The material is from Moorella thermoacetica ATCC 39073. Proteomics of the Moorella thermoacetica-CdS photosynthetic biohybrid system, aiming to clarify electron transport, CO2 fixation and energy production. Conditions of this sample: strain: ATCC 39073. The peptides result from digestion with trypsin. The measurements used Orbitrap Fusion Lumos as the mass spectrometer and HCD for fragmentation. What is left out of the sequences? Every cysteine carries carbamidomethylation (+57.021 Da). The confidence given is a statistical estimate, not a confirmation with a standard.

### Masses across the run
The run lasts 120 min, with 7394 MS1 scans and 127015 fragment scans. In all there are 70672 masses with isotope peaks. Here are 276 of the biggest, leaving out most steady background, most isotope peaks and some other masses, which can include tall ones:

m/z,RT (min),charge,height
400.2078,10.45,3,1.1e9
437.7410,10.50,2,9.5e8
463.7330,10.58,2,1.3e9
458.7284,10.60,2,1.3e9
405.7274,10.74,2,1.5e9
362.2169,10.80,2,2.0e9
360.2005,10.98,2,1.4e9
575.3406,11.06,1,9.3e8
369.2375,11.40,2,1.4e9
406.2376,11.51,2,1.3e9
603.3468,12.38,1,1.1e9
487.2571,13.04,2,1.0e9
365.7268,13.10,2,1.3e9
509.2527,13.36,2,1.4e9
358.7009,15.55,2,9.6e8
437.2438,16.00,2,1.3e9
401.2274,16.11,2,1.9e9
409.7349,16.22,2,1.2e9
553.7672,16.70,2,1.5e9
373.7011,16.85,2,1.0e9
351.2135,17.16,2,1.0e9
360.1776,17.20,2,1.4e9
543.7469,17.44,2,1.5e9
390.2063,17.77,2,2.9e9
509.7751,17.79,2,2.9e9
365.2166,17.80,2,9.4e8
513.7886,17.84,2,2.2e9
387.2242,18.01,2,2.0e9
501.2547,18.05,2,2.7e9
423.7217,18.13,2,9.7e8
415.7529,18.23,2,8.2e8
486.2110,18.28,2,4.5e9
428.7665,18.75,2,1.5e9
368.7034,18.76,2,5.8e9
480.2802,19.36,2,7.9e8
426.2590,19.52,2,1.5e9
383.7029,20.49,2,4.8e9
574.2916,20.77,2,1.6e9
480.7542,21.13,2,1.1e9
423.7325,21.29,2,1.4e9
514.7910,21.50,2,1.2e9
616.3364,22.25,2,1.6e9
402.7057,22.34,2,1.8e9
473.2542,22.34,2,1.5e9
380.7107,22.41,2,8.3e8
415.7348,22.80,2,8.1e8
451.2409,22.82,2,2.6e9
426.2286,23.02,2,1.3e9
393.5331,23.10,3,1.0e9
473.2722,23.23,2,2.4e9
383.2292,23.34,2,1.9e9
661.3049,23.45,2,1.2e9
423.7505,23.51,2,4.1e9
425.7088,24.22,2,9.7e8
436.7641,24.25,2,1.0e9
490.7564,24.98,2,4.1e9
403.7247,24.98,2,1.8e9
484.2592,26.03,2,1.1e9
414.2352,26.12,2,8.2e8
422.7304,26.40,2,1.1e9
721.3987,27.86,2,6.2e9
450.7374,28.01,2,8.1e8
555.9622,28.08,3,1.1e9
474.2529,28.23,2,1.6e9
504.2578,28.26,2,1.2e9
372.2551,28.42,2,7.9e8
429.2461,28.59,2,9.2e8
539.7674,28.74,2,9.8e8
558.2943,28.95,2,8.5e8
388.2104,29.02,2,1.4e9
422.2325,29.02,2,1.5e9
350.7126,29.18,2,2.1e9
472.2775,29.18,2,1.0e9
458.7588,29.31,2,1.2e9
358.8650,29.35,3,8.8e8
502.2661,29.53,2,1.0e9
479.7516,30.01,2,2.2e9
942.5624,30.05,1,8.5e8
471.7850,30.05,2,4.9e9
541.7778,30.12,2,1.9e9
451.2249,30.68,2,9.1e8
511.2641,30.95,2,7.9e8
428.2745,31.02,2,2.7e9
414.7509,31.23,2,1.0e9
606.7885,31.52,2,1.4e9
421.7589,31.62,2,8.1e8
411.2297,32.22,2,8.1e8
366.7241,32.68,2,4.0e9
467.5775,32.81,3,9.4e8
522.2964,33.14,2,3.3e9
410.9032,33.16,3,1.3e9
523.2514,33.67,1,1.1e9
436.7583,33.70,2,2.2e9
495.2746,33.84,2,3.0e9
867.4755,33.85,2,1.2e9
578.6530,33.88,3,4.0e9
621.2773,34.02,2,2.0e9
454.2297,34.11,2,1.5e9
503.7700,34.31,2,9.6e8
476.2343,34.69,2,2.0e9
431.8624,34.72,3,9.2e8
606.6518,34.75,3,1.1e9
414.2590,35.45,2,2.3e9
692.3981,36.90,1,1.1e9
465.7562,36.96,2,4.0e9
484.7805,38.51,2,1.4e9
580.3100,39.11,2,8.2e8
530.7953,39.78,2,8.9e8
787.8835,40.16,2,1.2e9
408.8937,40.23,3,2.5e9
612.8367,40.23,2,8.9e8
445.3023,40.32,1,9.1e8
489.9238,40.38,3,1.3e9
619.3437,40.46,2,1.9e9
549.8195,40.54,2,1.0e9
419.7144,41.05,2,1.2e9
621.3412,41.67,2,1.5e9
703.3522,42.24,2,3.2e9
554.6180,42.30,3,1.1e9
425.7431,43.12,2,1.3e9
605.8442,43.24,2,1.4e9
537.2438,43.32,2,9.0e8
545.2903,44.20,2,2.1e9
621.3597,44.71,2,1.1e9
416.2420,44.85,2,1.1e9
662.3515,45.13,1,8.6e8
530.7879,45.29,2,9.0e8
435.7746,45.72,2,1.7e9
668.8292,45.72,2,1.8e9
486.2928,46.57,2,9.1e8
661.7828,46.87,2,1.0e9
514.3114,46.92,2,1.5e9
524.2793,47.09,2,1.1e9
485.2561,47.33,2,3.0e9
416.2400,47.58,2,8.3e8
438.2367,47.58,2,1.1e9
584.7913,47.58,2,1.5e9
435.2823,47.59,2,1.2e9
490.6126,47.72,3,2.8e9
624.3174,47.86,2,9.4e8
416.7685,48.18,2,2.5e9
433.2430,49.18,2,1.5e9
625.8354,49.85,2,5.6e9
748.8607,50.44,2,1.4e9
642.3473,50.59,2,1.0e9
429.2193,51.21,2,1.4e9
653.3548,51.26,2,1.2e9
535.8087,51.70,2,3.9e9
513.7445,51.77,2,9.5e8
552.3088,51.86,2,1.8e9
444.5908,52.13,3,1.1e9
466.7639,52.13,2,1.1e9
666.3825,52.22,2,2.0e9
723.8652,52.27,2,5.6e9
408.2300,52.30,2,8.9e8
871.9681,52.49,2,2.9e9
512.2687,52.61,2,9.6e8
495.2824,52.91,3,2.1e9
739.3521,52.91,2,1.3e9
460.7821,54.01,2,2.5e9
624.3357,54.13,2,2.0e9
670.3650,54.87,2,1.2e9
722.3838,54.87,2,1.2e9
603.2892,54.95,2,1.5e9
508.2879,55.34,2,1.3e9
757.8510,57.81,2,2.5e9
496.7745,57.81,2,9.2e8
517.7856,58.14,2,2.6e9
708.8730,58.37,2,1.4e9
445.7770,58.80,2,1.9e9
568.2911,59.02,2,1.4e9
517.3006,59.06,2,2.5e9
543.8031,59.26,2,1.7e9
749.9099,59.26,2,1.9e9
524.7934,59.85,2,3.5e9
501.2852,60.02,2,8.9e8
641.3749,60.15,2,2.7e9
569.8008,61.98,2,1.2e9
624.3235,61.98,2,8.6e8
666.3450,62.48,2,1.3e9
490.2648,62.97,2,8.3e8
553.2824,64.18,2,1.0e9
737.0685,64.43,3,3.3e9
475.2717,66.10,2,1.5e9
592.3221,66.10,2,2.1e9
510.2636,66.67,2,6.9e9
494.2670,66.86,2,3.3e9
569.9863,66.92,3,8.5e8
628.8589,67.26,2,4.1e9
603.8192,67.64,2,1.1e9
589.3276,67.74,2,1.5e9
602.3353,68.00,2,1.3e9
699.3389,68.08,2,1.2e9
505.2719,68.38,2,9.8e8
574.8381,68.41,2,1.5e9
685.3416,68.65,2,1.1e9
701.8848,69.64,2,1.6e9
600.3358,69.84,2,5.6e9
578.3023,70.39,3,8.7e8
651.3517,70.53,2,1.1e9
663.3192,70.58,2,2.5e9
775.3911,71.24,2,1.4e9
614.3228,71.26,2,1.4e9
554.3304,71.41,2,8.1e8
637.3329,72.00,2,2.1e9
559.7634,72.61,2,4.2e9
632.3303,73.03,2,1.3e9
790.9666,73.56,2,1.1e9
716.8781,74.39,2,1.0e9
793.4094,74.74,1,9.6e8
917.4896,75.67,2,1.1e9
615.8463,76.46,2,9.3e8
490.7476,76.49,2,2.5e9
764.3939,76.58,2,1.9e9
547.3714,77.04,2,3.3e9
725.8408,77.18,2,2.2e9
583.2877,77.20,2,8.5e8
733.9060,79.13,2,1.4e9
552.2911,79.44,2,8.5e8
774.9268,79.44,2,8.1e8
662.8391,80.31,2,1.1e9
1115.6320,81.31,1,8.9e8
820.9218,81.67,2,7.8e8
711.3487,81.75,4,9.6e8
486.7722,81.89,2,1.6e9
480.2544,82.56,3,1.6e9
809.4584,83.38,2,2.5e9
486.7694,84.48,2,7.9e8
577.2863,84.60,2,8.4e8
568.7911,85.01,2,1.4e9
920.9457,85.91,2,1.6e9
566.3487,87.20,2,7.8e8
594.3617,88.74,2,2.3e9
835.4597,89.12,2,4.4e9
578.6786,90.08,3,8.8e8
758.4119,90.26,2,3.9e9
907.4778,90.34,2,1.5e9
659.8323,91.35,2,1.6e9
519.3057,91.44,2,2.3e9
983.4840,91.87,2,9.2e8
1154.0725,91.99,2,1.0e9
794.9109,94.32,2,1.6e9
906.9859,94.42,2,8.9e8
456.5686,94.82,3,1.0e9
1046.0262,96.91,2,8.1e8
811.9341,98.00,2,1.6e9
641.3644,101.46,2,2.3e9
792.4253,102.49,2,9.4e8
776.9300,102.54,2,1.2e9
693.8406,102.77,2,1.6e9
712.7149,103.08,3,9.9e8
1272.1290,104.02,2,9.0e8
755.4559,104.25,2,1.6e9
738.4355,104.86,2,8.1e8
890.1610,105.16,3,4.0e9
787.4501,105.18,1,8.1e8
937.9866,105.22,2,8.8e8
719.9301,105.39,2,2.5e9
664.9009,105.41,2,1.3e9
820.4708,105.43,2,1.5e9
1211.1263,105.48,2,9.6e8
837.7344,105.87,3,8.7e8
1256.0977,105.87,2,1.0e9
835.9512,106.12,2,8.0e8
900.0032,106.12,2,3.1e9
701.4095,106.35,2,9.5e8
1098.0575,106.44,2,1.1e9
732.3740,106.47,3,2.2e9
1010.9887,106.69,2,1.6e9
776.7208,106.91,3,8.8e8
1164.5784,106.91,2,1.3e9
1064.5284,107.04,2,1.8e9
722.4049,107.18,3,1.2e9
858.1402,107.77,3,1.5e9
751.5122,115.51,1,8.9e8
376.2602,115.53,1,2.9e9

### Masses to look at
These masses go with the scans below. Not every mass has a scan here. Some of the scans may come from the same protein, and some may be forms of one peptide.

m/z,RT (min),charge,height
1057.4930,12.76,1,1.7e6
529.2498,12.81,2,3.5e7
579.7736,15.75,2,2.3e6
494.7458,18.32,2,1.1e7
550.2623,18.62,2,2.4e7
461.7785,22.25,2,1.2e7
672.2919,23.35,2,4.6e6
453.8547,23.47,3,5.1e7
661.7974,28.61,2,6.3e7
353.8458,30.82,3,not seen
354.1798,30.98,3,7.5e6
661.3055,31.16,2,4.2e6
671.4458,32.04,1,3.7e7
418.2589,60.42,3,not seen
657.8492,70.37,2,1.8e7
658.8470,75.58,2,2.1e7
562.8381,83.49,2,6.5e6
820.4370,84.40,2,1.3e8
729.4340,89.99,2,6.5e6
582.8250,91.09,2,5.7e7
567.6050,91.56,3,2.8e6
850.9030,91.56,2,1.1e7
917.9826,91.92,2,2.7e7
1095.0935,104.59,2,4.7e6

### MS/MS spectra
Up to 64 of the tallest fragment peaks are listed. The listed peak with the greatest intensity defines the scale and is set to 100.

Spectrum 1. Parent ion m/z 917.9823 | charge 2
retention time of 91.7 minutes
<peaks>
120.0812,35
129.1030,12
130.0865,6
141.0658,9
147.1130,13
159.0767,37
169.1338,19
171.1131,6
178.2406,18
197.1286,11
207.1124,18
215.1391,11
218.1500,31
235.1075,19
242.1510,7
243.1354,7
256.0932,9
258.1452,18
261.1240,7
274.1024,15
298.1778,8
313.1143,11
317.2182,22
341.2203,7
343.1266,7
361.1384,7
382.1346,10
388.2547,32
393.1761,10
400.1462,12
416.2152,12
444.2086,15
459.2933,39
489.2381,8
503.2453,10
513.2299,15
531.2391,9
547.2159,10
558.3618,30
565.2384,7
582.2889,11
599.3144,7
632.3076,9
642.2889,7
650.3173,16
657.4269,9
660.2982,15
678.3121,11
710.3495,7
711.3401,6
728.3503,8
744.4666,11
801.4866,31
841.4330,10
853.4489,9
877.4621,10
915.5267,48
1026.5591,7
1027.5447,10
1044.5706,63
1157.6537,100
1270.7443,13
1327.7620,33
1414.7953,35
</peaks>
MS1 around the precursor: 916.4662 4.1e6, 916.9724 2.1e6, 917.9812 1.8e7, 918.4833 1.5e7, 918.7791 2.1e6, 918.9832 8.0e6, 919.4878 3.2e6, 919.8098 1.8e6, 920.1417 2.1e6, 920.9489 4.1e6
Identified fragments: none made
Assignment: no peptide assigned

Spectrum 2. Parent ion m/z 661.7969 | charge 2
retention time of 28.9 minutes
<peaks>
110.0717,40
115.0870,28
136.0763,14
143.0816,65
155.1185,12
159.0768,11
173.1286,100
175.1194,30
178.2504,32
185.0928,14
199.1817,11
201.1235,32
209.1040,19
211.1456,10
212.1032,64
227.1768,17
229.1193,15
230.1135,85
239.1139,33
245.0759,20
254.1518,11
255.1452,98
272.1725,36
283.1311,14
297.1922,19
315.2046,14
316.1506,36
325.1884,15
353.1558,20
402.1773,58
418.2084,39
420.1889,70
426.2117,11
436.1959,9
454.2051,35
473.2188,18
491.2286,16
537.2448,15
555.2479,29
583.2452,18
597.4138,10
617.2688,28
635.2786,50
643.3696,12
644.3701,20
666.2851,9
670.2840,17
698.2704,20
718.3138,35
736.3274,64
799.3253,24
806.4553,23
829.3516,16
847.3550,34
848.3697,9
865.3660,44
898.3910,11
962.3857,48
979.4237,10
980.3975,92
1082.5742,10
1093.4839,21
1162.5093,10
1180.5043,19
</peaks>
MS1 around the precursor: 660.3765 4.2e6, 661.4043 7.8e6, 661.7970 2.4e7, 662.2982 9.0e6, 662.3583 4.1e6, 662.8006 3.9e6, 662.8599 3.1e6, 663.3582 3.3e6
Identified fragments:
immonium H	110.0717
a2+	115.0870
immonium Y	136.0763
b2+	143.0816
internal AS	159.0768
internal SL-CO	173.1286
internal SL	201.1235
internal AH	209.1040
b3-H2O+	212.1032
internal LN[Deamidated]	229.1193
b3+	230.1135
internal HT	239.1139
internal N[Deamidated]E	245.0759
y2+	283.1311
internal SLN[Deamidated]	316.1506
b4-H2O+	325.1884
internal GSAH	353.1558
y3-H2O+	402.1773
y3+	420.1889
y4-H2O+	473.2188
y4+	491.2286
y6-H2O+	617.2688
y6+	635.2786
y7-H2O+	718.3138
y7+	736.3274
y8-H2O+	847.3550
y8+	865.3660
y9-H2O+	962.3857
y9+	980.3975
y10+	1093.4839
y11-H2O+	1162.5093
y11+	1180.5043
Assignment: AASLN[Deamidated]ETGSAHTY (99%)
From: Carbon starvation protein CstA (Moth_1963, Q2RH28)

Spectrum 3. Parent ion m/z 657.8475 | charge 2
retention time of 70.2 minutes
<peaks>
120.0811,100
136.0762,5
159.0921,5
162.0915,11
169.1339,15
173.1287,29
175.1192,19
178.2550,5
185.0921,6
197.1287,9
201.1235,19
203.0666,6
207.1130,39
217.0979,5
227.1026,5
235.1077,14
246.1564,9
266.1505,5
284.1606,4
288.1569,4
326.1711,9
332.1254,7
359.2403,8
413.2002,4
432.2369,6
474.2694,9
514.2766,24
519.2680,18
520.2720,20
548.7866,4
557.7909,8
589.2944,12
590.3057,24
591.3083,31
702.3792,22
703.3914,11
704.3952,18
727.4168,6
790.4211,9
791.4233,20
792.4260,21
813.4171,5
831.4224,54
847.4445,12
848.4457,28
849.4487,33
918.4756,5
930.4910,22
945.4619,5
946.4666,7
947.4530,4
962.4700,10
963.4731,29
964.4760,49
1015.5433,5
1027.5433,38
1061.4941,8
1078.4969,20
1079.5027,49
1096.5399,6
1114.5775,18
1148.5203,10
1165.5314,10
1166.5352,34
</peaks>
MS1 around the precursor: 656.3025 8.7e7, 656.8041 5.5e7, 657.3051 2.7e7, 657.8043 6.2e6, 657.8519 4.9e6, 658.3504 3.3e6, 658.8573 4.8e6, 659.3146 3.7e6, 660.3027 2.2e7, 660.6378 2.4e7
Identified fragments:
a2+	173.1287
y1+	175.1192
b2+	201.1235
y2+	246.1564
internal SPV-H2O	266.1505
internal SPV	284.1606
b3+	288.1569
internal PVE	326.1711
y3+	359.2403
y4+	474.2694
y9++	514.2766
y10-H2O++	548.7866
y10++	557.7909
y5+	589.2944
y6+	702.3792
y7-H2O+	813.4171
y7+	831.4224
y8+	930.4910
y9+	1027.5433
y10+	1114.5775
Assignment: SLSPVEIDDLAR (99%)
From: Cyclic dehypoxanthine futalosine synthase (mqnC, Q2RHE5)

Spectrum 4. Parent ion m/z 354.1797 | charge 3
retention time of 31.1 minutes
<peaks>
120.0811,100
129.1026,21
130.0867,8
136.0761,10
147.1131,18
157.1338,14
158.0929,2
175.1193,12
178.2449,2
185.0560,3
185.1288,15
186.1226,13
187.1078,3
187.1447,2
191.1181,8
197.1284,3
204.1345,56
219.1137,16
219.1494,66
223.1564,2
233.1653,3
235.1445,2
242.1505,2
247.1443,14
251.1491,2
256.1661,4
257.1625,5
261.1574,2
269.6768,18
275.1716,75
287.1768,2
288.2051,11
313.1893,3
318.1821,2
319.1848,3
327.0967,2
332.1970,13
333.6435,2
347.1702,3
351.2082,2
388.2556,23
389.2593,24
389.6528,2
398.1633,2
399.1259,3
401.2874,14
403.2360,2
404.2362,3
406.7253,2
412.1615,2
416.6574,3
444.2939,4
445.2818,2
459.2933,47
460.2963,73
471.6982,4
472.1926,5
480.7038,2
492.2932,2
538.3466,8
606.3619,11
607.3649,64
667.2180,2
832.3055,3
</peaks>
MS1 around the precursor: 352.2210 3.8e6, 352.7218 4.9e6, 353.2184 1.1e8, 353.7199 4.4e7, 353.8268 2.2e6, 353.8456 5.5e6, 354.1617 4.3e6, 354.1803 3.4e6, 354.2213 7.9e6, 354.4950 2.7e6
Identified fragments:
immonium Y	136.0761
y1-NH3+	158.0929
y1+	175.1193
y4++	269.6768
y2+	288.2051
y5++	351.2082
y3+	401.2874
y6-H2O++	406.7253
y4+	538.3466
Assignment: DNEYHILR as its M+1 isotope (80%)
From: Cyclic dehypoxanthine futalosine synthase (mqnC, Q2RHE5), if the peptide is right

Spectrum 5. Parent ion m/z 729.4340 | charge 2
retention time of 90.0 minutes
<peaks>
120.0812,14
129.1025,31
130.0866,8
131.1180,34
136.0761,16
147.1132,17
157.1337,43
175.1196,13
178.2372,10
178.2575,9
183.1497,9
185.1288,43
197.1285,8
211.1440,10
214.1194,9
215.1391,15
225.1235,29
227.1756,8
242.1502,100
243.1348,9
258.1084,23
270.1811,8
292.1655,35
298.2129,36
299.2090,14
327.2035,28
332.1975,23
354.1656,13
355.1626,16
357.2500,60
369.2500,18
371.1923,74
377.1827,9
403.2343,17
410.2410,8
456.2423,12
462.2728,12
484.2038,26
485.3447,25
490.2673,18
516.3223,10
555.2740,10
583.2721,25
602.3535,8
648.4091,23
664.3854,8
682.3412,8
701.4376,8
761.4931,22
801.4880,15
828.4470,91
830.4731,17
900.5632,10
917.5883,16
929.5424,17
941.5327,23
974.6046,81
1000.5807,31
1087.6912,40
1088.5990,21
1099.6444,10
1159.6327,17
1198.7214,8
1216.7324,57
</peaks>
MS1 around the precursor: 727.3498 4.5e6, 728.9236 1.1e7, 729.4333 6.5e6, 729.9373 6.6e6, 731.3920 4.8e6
Identified fragments:
y1-H2O+	129.1025
y1-NH3+	130.0866
immonium Y	136.0761
y1+	147.1132
internal PL-CO	183.1497
internal PL	211.1440
internal GGV	214.1194
internal EI-CO	215.1391
b2-NH3+	225.1235
b2+	242.1502
internal EI	243.1348
internal QE	258.1084
internal GVI	270.1811
internal YK	292.1655
internal IGGV	327.2035
b3-NH3+	354.1656
y3+	357.2500
b3+	371.1923
y4+	485.3447
y5+	648.4091
y12-NH3++	664.3854
y6+	761.4931
y8-NH3+	900.5632
y8+	917.5883
y9+	974.6046
y10+	1087.6912
y11-H2O+	1198.7214
y11+	1216.7324
Assignment: LQEIGGVIYKPLK (90%)
From: Carbon starvation protein CstA (Moth_1963, Q2RH28)

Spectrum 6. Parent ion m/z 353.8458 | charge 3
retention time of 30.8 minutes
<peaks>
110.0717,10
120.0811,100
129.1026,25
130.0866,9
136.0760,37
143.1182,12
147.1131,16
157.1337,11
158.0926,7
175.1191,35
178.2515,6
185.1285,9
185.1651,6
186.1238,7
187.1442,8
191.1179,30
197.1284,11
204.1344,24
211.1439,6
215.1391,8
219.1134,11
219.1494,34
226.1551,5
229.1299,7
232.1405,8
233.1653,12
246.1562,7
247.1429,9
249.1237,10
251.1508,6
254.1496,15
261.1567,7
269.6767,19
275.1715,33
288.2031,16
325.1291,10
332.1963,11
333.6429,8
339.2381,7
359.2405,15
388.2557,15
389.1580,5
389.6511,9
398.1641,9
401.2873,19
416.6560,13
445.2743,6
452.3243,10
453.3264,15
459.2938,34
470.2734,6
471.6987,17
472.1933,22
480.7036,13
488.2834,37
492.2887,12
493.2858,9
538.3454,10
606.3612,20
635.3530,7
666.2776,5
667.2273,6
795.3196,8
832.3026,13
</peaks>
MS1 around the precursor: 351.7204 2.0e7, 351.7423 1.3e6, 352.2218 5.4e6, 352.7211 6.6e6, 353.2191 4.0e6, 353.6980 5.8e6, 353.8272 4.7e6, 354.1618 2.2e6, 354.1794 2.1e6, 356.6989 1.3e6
Identified fragments:
immonium H	110.0717
immonium Y	136.0760
y1-NH3+	158.0926
y1+	175.1191
y4++	269.6767
y2+	288.2031
y3+	401.2873
y4+	538.3454
Assignment: DNEYHILR (98%)
From: Cyclic dehypoxanthine futalosine synthase (mqnC, Q2RHE5)
Further peaks fit a co-eluting peptide: VFALAGK, charge 2, m/z 353.22; its peaks: y1+ 147.1131, y2+ 204.1344, b2+ 247.1429, y3+ 275.1715, y4+ 388.2557, y5+ 459.2938, y6+ 606.3612

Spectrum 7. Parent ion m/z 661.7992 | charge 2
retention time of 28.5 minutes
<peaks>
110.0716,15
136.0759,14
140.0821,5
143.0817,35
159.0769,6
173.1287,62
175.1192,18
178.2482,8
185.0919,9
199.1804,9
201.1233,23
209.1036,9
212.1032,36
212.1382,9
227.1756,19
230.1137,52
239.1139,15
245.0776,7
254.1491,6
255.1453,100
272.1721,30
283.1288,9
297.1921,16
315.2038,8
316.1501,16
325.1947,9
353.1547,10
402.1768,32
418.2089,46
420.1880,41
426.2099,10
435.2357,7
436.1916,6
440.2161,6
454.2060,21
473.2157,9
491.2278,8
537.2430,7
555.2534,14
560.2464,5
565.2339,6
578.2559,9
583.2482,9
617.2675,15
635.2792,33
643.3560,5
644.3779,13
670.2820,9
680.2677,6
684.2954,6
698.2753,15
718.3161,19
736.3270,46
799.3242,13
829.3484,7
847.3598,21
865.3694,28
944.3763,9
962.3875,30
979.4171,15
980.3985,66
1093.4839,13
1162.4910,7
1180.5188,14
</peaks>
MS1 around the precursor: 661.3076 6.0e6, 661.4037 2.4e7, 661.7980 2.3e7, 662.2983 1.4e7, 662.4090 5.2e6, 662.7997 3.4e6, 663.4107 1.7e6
Same precursor as scan 2 and at about the same time. Shared peaks include that scan's y3+, y4+, y6+, y7+, y8+, y9+, y10+ and y11+.
Identified fragments:
immonium H	110.0716
immonium Y	136.0759
b2+	143.0817
internal AS	159.0769
internal SL-CO	173.1287
internal SL	201.1233
internal AH	209.1036
b3-H2O+	212.1032
b3+	230.1137
internal HT	239.1139
internal N[Deamidated]E	245.0776
y2+	283.1288
internal SLN[Deamidated]	316.1501
internal GSAH	353.1547
y3-H2O+	402.1768
y3+	420.1880
b5-H2O+	440.2161
y4-H2O+	473.2157
y4+	491.2278
y5-H2O+	560.2464
y5+	578.2559
y6-H2O+	617.2675
y6+	635.2792
y7-H2O+	718.3161
y7+	736.3270
y8-H2O+	847.3598
y8+	865.3694
y9-H2O+	962.3875
y9+	980.3985
y10+	1093.4839
y11+	1180.5188
Assignment: AASLN[Deamidated]ETGSAHTY (98%)
From: Carbon starvation protein CstA (Moth_1963, Q2RH28)

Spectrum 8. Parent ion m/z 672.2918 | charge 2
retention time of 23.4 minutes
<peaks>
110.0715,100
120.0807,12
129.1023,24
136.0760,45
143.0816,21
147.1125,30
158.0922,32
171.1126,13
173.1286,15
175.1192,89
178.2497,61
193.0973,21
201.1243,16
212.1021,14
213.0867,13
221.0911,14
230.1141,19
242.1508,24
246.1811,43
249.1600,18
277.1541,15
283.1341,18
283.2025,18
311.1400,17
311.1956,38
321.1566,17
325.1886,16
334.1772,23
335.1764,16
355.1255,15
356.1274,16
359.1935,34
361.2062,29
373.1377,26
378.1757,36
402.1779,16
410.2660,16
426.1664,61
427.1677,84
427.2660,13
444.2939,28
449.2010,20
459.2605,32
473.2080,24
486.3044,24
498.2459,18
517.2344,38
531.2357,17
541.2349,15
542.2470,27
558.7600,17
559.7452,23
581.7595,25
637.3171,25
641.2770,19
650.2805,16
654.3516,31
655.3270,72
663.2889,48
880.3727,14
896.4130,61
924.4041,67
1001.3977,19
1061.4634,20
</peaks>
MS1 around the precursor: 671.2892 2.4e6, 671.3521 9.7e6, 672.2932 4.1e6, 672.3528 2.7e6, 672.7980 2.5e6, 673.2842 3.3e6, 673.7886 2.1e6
Compared with scan 7, the neutral mass is about 20.99 Da heavier. Recurring here: scan 7's b2+ and b3+. Moved by the same mass: that scan's y9+ to 1001.3977.
Identified fragments:
immonium H	110.0715
immonium Y	136.0760
b2+	143.0816
b3-H2O+	212.1021
b3+	230.1141
b4-H2O+	325.1886
y3-H2O+	402.1779
b11++	531.2357
b12++	581.7595
precursor-H2O++	663.2889
a10+	896.4130
b10+	924.4041
y9+	1001.3977
b11+	1061.4634
Assignment: AASLNETGSAHTY with a sodium ion in place of a proton (+21.982 Da) (unlocalised) (90%)
From: Carbon starvation protein CstA (Moth_1963, Q2RH28)

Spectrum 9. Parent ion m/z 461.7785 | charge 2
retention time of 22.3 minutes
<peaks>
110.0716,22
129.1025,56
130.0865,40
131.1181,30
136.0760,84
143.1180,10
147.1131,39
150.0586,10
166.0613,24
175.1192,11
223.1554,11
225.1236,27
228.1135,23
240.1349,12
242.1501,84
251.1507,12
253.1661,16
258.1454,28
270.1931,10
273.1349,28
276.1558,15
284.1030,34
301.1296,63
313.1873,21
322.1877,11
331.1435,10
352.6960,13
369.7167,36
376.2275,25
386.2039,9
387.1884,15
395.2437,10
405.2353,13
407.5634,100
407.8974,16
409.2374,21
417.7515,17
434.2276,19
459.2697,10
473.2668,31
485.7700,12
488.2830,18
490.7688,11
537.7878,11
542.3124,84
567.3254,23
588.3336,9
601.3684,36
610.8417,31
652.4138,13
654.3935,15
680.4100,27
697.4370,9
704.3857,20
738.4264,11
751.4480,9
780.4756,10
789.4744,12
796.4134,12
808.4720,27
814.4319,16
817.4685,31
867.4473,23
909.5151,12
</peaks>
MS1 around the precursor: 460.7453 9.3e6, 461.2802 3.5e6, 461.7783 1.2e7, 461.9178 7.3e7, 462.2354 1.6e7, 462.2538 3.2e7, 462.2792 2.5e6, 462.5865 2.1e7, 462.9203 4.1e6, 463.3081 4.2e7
Identified fragments:
immonium H	110.0716
y1+	175.1192
y2-H2O+	270.1931
b3+	322.1877
y6++	369.7167
y7++	405.2353
y4+	488.2830
y5+	601.3684
y6+	738.4264
Assignment: IAHLEAIR (85%)
From: Cyclic dehypoxanthine futalosine synthase (mqnC, Q2RHE5)
Further peaks fit a co-eluting peptide: YHLRPEALQEK, charge 3, m/z 461.92; its peaks: y1+ 147.1131, y2+ 276.1558, b2+ 301.1296, y5+ 588.3336, b6+ 796.4134, y7+ 814.4319, b7+ 867.4473

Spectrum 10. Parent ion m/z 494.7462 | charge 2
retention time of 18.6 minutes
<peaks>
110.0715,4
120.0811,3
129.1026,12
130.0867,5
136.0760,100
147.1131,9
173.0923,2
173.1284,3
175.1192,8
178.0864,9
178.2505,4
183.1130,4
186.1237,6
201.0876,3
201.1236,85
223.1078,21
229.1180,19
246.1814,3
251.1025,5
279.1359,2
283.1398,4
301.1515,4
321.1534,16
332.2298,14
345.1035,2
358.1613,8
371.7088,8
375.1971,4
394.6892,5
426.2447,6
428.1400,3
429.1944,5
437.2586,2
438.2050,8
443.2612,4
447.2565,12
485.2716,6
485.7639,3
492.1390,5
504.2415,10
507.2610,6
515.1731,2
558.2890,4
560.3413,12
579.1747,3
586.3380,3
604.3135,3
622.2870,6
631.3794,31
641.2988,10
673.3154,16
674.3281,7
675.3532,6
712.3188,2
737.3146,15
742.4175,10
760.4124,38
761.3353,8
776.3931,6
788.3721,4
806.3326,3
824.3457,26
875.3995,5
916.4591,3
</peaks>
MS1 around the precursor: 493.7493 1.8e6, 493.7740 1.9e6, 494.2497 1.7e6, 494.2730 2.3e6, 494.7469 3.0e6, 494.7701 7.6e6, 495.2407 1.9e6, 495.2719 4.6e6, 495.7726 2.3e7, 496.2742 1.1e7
Identified fragments:
immonium H	110.0715
immonium F	120.0811
a2+	173.1284
y1+	175.1192
b2-H2O+	183.1130
b2+	201.1236
y5++	321.1534
y3+	375.1971
y6++	394.6892
y7-H2O++	429.1944
y7++	438.2050
y4+	504.2415
y5+	641.2988
y6+	788.3721
y7+	875.3995
Assignment: LSFHEAER (99%)
From: Cyclic dehypoxanthine futalosine synthase (mqnC, Q2RHE5)
Further peaks fit a co-eluting peptide: YSDDNM[Oxidation]VK, charge 2, m/z 494.21; its peaks: y1+ 147.1131, y2+ 246.1814, b2+ 251.1025, y4+ 507.2610, y5+ 622.2870, y6+ 737.3146, y7+ 824.3457

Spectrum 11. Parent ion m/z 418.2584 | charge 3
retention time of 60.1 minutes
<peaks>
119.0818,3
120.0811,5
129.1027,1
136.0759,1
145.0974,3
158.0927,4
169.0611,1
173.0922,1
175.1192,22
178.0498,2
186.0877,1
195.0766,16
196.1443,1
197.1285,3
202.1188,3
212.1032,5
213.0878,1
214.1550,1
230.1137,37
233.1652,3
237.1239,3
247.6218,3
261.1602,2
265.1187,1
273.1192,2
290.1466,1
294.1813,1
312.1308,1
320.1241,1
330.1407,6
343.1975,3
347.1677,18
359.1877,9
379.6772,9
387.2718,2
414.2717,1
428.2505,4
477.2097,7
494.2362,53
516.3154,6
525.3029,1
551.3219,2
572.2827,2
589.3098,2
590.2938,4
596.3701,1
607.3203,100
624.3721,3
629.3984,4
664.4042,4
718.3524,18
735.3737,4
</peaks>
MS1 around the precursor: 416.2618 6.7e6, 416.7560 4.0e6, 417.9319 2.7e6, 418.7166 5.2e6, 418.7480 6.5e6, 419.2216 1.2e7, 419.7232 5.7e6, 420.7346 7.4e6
Identified fragments:
y1-NH3+	158.0927
y1+	175.1192
y3+	387.2718
b4+	428.2505
y4+	516.3154
b5+	525.3029
b6+	624.3721
y5+	629.3984
Assignment: KEGLPVIEVLR (90%)
From: Cyclic dehypoxanthine futalosine synthase (mqnC, Q2RHE5)

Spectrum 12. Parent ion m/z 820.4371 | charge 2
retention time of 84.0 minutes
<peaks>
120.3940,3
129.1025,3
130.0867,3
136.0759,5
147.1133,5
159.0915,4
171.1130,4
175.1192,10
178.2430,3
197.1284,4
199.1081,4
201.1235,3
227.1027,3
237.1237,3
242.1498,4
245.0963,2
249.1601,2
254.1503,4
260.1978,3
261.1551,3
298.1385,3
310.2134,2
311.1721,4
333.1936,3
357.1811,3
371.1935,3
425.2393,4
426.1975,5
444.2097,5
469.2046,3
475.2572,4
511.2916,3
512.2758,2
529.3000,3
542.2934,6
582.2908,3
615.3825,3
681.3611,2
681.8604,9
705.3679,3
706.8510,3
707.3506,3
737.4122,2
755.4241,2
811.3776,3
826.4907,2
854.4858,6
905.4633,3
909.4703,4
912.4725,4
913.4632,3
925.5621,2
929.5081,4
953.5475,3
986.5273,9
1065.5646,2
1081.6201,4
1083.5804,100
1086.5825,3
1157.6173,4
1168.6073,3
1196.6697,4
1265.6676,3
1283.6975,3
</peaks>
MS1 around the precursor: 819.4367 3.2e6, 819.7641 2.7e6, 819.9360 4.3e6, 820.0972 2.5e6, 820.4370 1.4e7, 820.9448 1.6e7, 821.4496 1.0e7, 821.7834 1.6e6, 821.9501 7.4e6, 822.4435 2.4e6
Identified fragments:
internal GL	171.1130
y1+	175.1192
internal SL	201.1235
b3+	242.1498
b4+	357.1811
internal GAEI	371.1935
b5-H2O+	426.1975
b5+	444.2097
internal PGGGAE	469.2046
y11++	542.2934
y5+	615.3825
y9-NH3+	912.4725
y9+	929.5081
y10+	986.5273
y11-H2O+	1065.5646
y11+	1083.5804
y12+	1196.6697
y13+	1283.6975
Assignment: AGLDSLPGGGAEILVDR (99%)
From: Cyclic dehypoxanthine futalosine synthase (mqnC, Q2RHE5)
Further peaks fit a co-eluting peptide: RGNVVAGTVVQITDNEVMVDVGGK, charge 3, m/z 819.77; its peaks: y1+ 147.1133, y3+ 261.1551, b9+ 854.4858, b10+ 953.5475, b11+ 1081.6201

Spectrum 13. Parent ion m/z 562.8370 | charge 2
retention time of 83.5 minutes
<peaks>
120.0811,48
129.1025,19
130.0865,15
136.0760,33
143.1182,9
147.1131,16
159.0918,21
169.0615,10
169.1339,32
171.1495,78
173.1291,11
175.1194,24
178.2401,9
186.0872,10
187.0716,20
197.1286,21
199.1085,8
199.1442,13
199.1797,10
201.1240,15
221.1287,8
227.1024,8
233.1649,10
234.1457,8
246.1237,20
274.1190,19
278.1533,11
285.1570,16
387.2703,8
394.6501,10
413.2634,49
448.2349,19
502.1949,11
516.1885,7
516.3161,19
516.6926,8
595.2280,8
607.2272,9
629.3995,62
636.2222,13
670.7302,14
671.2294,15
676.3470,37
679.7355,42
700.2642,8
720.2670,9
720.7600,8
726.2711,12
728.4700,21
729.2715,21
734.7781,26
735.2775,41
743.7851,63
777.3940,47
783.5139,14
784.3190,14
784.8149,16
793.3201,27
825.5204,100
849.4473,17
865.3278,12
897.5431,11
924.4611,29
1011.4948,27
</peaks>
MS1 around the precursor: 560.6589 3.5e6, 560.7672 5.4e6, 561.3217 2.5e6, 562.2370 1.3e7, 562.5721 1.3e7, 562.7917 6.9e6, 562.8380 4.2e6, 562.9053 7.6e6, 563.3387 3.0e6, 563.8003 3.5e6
Against scan 11, the neutral mass is about 128.09 Da lighter. Recurring here: that scan's y1+, y3+, y4+ and y5+.
Identified fragments:
b2-H2O+	169.0615
y1+	175.1194
b2+	187.0716
y3+	387.2703
y7++	413.2634
y4+	516.3161
y5+	629.3995
y6+	728.4700
y7+	825.5204
Assignment: EGLPVIEVLR (99%)
From: Cyclic dehypoxanthine futalosine synthase (mqnC, Q2RHE5)

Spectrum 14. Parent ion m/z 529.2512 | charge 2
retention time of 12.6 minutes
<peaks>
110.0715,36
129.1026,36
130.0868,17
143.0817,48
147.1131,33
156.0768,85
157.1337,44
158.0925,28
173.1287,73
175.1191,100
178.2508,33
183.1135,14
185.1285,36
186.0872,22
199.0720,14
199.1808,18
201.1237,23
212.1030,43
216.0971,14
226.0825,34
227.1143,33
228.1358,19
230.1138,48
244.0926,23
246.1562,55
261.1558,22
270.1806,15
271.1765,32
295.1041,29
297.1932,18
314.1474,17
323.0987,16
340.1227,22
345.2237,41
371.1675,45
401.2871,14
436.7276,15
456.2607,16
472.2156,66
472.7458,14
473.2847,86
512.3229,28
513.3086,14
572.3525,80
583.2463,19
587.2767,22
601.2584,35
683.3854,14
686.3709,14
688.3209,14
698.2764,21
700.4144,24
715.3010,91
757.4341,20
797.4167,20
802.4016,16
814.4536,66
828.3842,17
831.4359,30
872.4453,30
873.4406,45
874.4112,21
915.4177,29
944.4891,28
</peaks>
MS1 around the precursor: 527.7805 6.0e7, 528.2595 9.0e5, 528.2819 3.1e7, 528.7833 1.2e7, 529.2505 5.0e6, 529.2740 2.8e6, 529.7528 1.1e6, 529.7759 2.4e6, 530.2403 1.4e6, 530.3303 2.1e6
Compared with scan 2, the neutral mass is about 265.09 Da lighter. Recurring here: that scan's b2+ and b3+. Moved by the same mass: that scan's y9+ to 715.3010 (y7+ here), y10+ to 828.3842 (y8+ here), y11+ to 915.4177 (y9+ here).
Identified fragments:
immonium H	110.0715
b2+	143.0817
y1+	156.0768
b3-H2O+	212.1030
internal GSA	216.0971
y2+	227.1143
b3+	230.1138
y3+	314.1474
y4+	371.1675
y5+	472.2156
y6-H2O+	583.2463
y6+	601.2584
y7-NH3+	698.2764
y7+	715.3010
y8+	828.3842
y9+	915.4177
Assignment: AASLNETGSAH (99%)
From: Carbon starvation protein CstA (Moth_1963, Q2RH28)

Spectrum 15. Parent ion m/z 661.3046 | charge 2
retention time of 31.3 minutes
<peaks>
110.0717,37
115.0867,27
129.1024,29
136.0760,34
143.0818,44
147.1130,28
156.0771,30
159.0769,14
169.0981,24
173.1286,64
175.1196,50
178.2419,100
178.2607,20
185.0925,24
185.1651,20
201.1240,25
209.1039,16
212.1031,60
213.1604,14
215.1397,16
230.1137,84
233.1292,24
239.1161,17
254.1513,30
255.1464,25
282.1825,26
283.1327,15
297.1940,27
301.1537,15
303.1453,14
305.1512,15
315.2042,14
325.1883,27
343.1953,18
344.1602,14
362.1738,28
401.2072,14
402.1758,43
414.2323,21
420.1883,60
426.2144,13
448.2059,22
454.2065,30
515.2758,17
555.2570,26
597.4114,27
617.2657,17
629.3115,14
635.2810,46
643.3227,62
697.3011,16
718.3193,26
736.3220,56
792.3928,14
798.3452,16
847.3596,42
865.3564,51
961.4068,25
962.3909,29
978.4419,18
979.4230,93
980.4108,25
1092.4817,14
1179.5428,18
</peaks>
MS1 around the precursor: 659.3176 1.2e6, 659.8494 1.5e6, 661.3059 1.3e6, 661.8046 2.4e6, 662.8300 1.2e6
Compared with scan 2, this peptide measures about 0.98 Da lighter. The peaks in common include that scan's b2+, b3+, y2+, y3+, y6+, y7+ and y8+. Moved by the same mass: that scan's y9+ to 979.4230, y10+ to 1092.4817, y11+ to 1179.5428.
Identified fragments:
immonium H	110.0717
a2+	115.0867
immonium Y	136.0760
b2+	143.0818
internal AS	159.0769
internal SL-CO	173.1286
internal SL	201.1240
internal AH	209.1039
b3-H2O+	212.1031
b3+	230.1137
internal HT	239.1161
y2+	283.1327
a4+	315.2042
b4-H2O+	325.1883
b4+	343.1953
y3-H2O+	402.1758
y3+	420.1883
y6-H2O+	617.2657
y6+	635.2810
y7-H2O+	718.3193
y7+	736.3220
y8-H2O+	847.3596
y8+	865.3564
y9-H2O+	961.4068
y9-NH3+	962.3909
y9+	979.4230
y10+	1092.4817
y11+	1179.5428
Assignment: AASLNETGSAHTY (99%)
From: Carbon starvation protein CstA (Moth_1963, Q2RH28)

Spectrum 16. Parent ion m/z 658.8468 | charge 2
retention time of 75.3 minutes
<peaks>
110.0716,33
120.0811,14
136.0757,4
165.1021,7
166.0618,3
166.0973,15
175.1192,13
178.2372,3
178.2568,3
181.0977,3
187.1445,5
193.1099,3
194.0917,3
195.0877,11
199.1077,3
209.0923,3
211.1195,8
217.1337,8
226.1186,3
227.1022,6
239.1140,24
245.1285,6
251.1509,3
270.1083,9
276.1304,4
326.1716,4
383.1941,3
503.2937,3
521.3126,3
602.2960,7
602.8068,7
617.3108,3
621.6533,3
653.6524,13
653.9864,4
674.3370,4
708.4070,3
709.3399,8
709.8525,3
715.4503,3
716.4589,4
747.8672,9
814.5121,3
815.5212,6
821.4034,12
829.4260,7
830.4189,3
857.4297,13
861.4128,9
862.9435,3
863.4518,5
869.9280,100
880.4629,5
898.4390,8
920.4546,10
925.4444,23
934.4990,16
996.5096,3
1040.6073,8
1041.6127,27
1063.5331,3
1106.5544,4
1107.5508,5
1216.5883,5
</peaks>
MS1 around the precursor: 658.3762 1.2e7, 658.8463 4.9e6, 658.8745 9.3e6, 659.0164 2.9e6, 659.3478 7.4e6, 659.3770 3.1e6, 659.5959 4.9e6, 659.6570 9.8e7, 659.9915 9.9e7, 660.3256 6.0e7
Identified fragments:
immonium Y	136.0757
y1+	175.1192
y2-NH3+	245.1285
b4+	383.1941
y11++	602.2960
y6+	708.4070
y8+	934.4990
y10+	1106.5544
y10+ iso1	1107.5508
Assignment: LPGDPEGYLLSR (90%)
From: Cyclic dehypoxanthine futalosine synthase (mqnC, Q2RHE5)
Further peaks fit a co-eluting peptide: FQPEVLVSLQR, charge 2, m/z 658.37; its peaks: y4+ 503.2937, y6+ 715.4503, y7+ 814.5121, y9+ 1040.6073

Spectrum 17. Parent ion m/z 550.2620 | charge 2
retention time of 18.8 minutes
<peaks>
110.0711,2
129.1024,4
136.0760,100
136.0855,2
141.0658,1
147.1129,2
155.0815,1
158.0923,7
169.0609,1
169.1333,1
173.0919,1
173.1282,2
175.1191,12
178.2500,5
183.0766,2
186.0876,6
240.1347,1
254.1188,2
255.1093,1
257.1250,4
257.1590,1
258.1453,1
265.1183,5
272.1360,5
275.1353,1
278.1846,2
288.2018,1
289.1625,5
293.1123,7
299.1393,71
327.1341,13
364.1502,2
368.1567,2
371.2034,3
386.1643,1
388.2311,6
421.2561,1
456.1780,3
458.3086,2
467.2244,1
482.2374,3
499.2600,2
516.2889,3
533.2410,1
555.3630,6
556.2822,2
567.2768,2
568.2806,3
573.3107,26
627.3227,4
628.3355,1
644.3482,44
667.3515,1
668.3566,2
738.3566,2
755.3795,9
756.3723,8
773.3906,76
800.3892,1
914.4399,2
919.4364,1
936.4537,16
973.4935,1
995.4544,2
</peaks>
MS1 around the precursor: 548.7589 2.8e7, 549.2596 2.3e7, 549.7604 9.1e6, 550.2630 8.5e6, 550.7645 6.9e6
Identified fragments:
immonium Y	136.0760
y1-NH3+	158.0923
y1+	175.1191
internal GQ	186.0876
internal AGQ	257.1250
internal YE-CO	265.1183
y2-NH3+	272.1360
y2+	289.1625
internal YE	293.1123
a2+	299.1393
b2+	327.1341
internal YEA	364.1502
y3-NH3+	371.2034
internal EAGQ	386.1643
y3+	388.2311
b3+	456.1780
y4-NH3+	499.2600
y4+	516.2889
y5-NH3+	556.2822
y5+	573.3107
y6-NH3+	627.3227
y6+	644.3482
y7-H2O+	755.3795
y7+	773.3906
y8-NH3+	919.4364
y8+	936.4537
Assignment: YYEAGQVNR (99%)
From: Cyclic dehypoxanthine futalosine synthase (mqnC, Q2RHE5)
Further peaks fit a co-eluting peptide: KSEHPVDDSTPALVR, charge 3, m/z 550.95; its peaks: y4+ 458.3086, b4+ 482.2374, y5+ 555.3630, y9+ 973.4935

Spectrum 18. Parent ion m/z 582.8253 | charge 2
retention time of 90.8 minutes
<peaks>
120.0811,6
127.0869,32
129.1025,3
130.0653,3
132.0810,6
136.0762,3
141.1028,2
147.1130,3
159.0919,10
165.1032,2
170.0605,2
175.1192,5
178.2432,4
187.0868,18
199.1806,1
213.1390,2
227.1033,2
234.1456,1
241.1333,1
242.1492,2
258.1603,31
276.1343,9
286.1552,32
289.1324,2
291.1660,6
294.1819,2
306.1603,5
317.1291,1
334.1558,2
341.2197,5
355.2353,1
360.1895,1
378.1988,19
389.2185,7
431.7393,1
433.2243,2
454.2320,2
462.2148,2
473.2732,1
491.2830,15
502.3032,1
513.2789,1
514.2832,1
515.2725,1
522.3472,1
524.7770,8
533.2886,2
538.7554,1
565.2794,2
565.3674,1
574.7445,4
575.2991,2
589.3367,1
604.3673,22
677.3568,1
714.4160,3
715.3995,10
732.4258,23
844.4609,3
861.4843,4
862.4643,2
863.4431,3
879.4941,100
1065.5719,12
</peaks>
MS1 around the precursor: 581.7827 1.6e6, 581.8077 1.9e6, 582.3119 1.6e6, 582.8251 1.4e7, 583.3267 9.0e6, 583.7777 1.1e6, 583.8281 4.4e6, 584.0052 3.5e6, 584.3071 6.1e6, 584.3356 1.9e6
Identified fragments:
immonium F	120.0811
y1-H2O+	129.1025
y1+	147.1130
immonium W	159.0919
y2+	234.1456
internal QL	242.1492
a2+	258.1603
internal FQ	276.1343
b2+	286.1552
y3+	291.1660
internal WF-CO	306.1603
internal WF	334.1558
internal QLL	355.2353
y4-H2O+	360.1895
y4+	378.1988
internal FQL	389.2185
y8-NH3++	431.7393
b3+	433.2243
internal WFQ	462.2148
y5-H2O+	473.2732
y5+	491.2830
internal FQLL	502.3032
y9-NH3++	524.7770
y9++	533.2886
internal WFQL	575.2991
y6+	604.3673
y7-H2O+	714.4160
y7-NH3+	715.3995
y7+	732.4258
y8-H2O+	861.4843
y8-NH3+	862.4643
y8+	879.4941
y9+	1065.5719
Assignment: VWFQLLSGSK (99%)
From: Carbon starvation protein CstA (Moth_1963, Q2RH28)

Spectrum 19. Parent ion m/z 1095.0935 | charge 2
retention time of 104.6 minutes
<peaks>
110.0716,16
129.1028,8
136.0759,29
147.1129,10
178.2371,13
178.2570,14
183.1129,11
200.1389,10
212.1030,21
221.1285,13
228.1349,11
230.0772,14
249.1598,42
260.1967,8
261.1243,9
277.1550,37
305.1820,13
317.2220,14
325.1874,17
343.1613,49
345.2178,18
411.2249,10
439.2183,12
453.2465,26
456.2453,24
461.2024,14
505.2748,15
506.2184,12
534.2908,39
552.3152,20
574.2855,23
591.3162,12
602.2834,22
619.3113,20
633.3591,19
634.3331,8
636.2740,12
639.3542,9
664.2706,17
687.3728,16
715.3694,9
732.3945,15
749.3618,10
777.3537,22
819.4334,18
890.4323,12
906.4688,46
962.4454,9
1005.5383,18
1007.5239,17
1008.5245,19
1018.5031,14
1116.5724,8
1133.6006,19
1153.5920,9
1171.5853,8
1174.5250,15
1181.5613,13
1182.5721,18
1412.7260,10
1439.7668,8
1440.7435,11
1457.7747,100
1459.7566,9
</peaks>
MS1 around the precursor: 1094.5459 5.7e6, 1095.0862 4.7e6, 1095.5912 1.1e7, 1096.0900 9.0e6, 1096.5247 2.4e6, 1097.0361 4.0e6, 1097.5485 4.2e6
Identified fragments:
y1-H2O+	129.1028
immonium Y	136.0759
y1+	147.1129
internal NI-CO	200.1389
internal PN	212.1030
internal NI	228.1349
internal DN	230.0772
a2+	249.1598
b2+	277.1550
y3+	305.1820
internal NIP	325.1874
internal LDN	343.1613
internal PNIQ	453.2465
internal LDNI	456.2453
y5+	534.2908
internal PNIQV	552.3152
a5+	591.3162
b5-NH3+	602.2834
b5+	619.3113
y6+	633.3591
b6-NH3+	715.3694
b6+	732.3945
y7+	819.4334
y8+	906.4688
y9+	1005.5383
y10-NH3+	1116.5724
y10+	1133.6006
y13-H2O+	1439.7668
y13-NH3+	1440.7435
y13+	1457.7747
Assignment: LYLDNIPNIQVSWVTQGTK (90%)
From: Cyclic dehypoxanthine futalosine synthase (mqnC, Q2RHE5)
Further peaks fit a co-eluting peptide: TFYDHLLQYPYLENMIK, charge 2, m/z 1094.55; its peaks: y2+ 260.1967, b5+ 664.2706, b6+ 777.3537, y8+ 1007.5239, b8+ 1018.5031, b9+ 1181.5613

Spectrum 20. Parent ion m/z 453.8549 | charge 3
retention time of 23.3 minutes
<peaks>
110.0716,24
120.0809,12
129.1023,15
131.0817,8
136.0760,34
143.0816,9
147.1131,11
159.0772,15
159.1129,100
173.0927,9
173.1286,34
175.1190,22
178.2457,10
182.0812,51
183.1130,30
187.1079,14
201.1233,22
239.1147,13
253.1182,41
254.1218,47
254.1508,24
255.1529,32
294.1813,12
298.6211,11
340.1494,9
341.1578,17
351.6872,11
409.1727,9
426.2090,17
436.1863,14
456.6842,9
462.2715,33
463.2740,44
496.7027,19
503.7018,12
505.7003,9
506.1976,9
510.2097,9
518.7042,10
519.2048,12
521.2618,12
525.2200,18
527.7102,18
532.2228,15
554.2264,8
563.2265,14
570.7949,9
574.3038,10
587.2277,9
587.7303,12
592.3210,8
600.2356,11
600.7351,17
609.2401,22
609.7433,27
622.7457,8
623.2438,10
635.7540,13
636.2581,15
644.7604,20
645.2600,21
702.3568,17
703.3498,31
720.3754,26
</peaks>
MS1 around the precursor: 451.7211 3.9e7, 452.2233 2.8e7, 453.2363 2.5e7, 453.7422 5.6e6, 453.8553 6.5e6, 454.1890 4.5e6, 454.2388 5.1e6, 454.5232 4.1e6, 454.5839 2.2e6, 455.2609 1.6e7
Identified fragments: none made
Assignment: not identified

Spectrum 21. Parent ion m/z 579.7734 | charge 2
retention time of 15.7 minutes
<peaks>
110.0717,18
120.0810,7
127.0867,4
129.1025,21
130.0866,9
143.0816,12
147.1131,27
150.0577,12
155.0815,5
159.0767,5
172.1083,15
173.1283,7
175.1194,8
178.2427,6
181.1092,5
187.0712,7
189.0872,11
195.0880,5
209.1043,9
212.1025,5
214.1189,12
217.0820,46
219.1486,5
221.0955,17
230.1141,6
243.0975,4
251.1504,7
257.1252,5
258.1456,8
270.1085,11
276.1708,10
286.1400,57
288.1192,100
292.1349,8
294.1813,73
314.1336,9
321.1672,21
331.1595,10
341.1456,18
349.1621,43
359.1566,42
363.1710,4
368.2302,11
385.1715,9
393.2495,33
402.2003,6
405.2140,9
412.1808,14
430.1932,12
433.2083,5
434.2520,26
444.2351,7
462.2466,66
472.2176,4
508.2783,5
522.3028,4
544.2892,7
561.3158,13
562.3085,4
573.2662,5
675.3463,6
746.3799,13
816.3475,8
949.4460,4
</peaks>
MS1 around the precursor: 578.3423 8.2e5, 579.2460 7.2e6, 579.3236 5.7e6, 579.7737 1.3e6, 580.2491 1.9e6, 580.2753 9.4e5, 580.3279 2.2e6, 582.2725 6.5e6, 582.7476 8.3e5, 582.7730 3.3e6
Against scan 14, this peptide measures about 101.04 Da heavier. Recurring here: that scan's b2+ and b3+. Moved by the same mass: scan 14's y1+ to 257.1252 (y2+ here), y4+ to 472.2176 (y5+ here), y5+ to 573.2662 (y6+ here), y7+ to 816.3475 (y8+ here).
Identified fragments:
immonium H	110.0717
b2+	143.0816
b3-H2O+	212.1025
b3+	230.1141
y2+	257.1252
y5+	472.2176
y6+	573.2662
y8+	816.3475
Assignment: AASLNETGSAHT (85%)
From: Carbon starvation protein CstA (Moth_1963, Q2RH28)

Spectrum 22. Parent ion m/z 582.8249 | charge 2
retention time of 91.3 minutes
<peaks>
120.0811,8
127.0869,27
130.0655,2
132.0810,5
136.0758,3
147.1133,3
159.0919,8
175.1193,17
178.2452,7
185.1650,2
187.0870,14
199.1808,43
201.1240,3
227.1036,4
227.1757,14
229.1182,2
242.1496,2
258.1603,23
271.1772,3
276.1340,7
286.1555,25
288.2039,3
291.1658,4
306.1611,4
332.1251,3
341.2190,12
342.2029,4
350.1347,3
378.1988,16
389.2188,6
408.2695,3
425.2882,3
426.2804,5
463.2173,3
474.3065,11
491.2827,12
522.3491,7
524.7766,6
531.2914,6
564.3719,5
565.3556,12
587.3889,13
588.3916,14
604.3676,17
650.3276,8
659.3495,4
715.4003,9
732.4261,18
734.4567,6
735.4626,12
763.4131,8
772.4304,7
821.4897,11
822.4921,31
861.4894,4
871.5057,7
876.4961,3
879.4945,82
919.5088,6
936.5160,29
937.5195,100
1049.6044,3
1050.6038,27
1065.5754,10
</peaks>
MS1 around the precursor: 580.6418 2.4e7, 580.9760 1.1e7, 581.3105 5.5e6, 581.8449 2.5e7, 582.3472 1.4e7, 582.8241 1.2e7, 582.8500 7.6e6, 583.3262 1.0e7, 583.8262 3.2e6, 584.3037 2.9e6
The same precursor as scan 18 and at about the same time. The peaks in common include that scan's y1+, y3+, y4+, y5+, y6+, y7+, y8+ and y9+.
Identified fragments:
immonium F	120.0811
y1+	147.1133
immonium W	159.0919
a2+	258.1603
b2+	286.1555
y3+	291.1658
y4+	378.1988
internal FQL	389.2188
y5+	491.2827
y9-NH3++	524.7766
y6+	604.3676
y7-NH3+	715.4003
y7+	732.4261
y8-H2O+	861.4894
y8+	879.4945
y9+	1065.5754
Assignment: VWFQLLSGSK (99%)
From: Carbon starvation protein CstA (Moth_1963, Q2RH28)
Further peaks fit a co-eluting peptide: ILDSFISVIR, charge 2, m/z 581.85; its peaks: y1+ 175.1193, b2+ 227.1757, y2+ 288.2039, b3+ 342.2029, y4+ 474.3065, y5+ 587.3889, y6+ 734.4567, y7+ 821.4897, y8+ 936.5160, y9+ 1049.6044

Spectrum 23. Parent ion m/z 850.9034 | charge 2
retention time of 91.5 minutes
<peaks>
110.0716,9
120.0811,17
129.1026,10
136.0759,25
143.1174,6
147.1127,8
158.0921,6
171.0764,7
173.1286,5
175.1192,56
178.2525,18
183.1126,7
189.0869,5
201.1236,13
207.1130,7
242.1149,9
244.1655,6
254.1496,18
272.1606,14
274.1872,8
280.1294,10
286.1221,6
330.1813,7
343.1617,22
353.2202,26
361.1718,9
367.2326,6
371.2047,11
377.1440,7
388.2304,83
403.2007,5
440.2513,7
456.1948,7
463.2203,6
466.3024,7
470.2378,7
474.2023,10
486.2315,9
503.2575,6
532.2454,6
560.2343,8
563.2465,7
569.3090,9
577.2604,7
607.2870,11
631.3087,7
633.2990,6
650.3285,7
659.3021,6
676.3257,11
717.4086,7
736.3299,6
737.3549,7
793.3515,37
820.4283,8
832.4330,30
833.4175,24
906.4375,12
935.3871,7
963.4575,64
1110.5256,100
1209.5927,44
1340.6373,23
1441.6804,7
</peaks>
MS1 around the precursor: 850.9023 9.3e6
Identified fragments:
immonium F	120.0811
y1-NH3+	158.0921
b2-H2O+	171.0764
y1+	175.1192
b2+	189.0869
b3-H2O+	242.1149
b4-H2O+	343.1617
b4+	361.1718
internal ATMV	403.2007
b5-H2O+	474.2023
y5+	607.2870
y6+	736.3299
y7+	793.3515
y8+	906.4375
y9+	963.4575
y10+	1110.5256
y11+	1209.5927
y12+	1340.6373
y13+	1441.6804
Assignment: STATMVFGLGETMAER (99%)
From: Cyclic dehypoxanthine futalosine synthase (mqnC, Q2RHE5)

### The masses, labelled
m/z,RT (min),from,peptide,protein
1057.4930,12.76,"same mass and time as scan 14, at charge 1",AASLNETGSAH,Carbon starvation protein CstA (Q2RH28)
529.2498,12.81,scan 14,AASLNETGSAH,Carbon starvation protein CstA (Q2RH28)
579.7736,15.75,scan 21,AASLNETGSAHT,Carbon starvation protein CstA (Q2RH28)
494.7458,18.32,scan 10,LSFHEAER,mqnC
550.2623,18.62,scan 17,YYEAGQVNR,mqnC
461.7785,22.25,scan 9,IAHLEAIR,mqnC
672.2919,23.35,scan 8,AASLNETGSAHTY with a sodium ion in place of a proton (+21.982 Da) (unlocalised),Carbon starvation protein CstA (Q2RH28)
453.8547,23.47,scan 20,not assigned,-
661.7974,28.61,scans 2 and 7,AASLN[Deamidated]ETGSAHTY,Carbon starvation protein CstA (Q2RH28)
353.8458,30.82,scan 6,DNEYHILR,mqnC
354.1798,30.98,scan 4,DNEYHILR as its M+1 isotope (uncertain),"mqnC, if the peptide is right"
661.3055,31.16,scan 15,AASLNETGSAHTY,Carbon starvation protein CstA (Q2RH28)
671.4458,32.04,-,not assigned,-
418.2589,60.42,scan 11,KEGLPVIEVLR,mqnC
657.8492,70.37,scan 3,SLSPVEIDDLAR,mqnC
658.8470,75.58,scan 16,LPGDPEGYLLSR,mqnC
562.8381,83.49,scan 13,EGLPVIEVLR,mqnC
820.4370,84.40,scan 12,AGLDSLPGGGAEILVDR,mqnC
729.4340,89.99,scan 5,LQEIGGVIYKPLK,Carbon starvation protein CstA (Q2RH28)
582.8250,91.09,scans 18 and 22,VWFQLLSGSK,Carbon starvation protein CstA (Q2RH28)
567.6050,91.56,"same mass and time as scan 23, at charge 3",STATMVFGLGETMAER,mqnC
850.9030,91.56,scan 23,STATMVFGLGETMAER,mqnC
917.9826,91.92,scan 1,not assigned,-
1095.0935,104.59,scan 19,LYLDNIPNIQVSWVTQGTK,mqnC

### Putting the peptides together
- Scans 2, 5, 7, 8, 14, 15, 18, 21 and 22: 5 peptides of Carbon starvation protein CstA (Moth_1963, Q2RH28). These scans cover residues 447-459, 577-586 and 594-606 of its 606 residues.
- Scans 3, 6, 9, 10, 11, 12, 13, 16, 17, 19 and 23: 11 peptides of Cyclic dehypoxanthine futalosine synthase (mqnC, Q2RHE5). These scans cover residues 15-22, 75-86, 136-158, 163-179, 208-231, 274-292 and 344-360 of its 360 residues. Scan 4 may belong here too.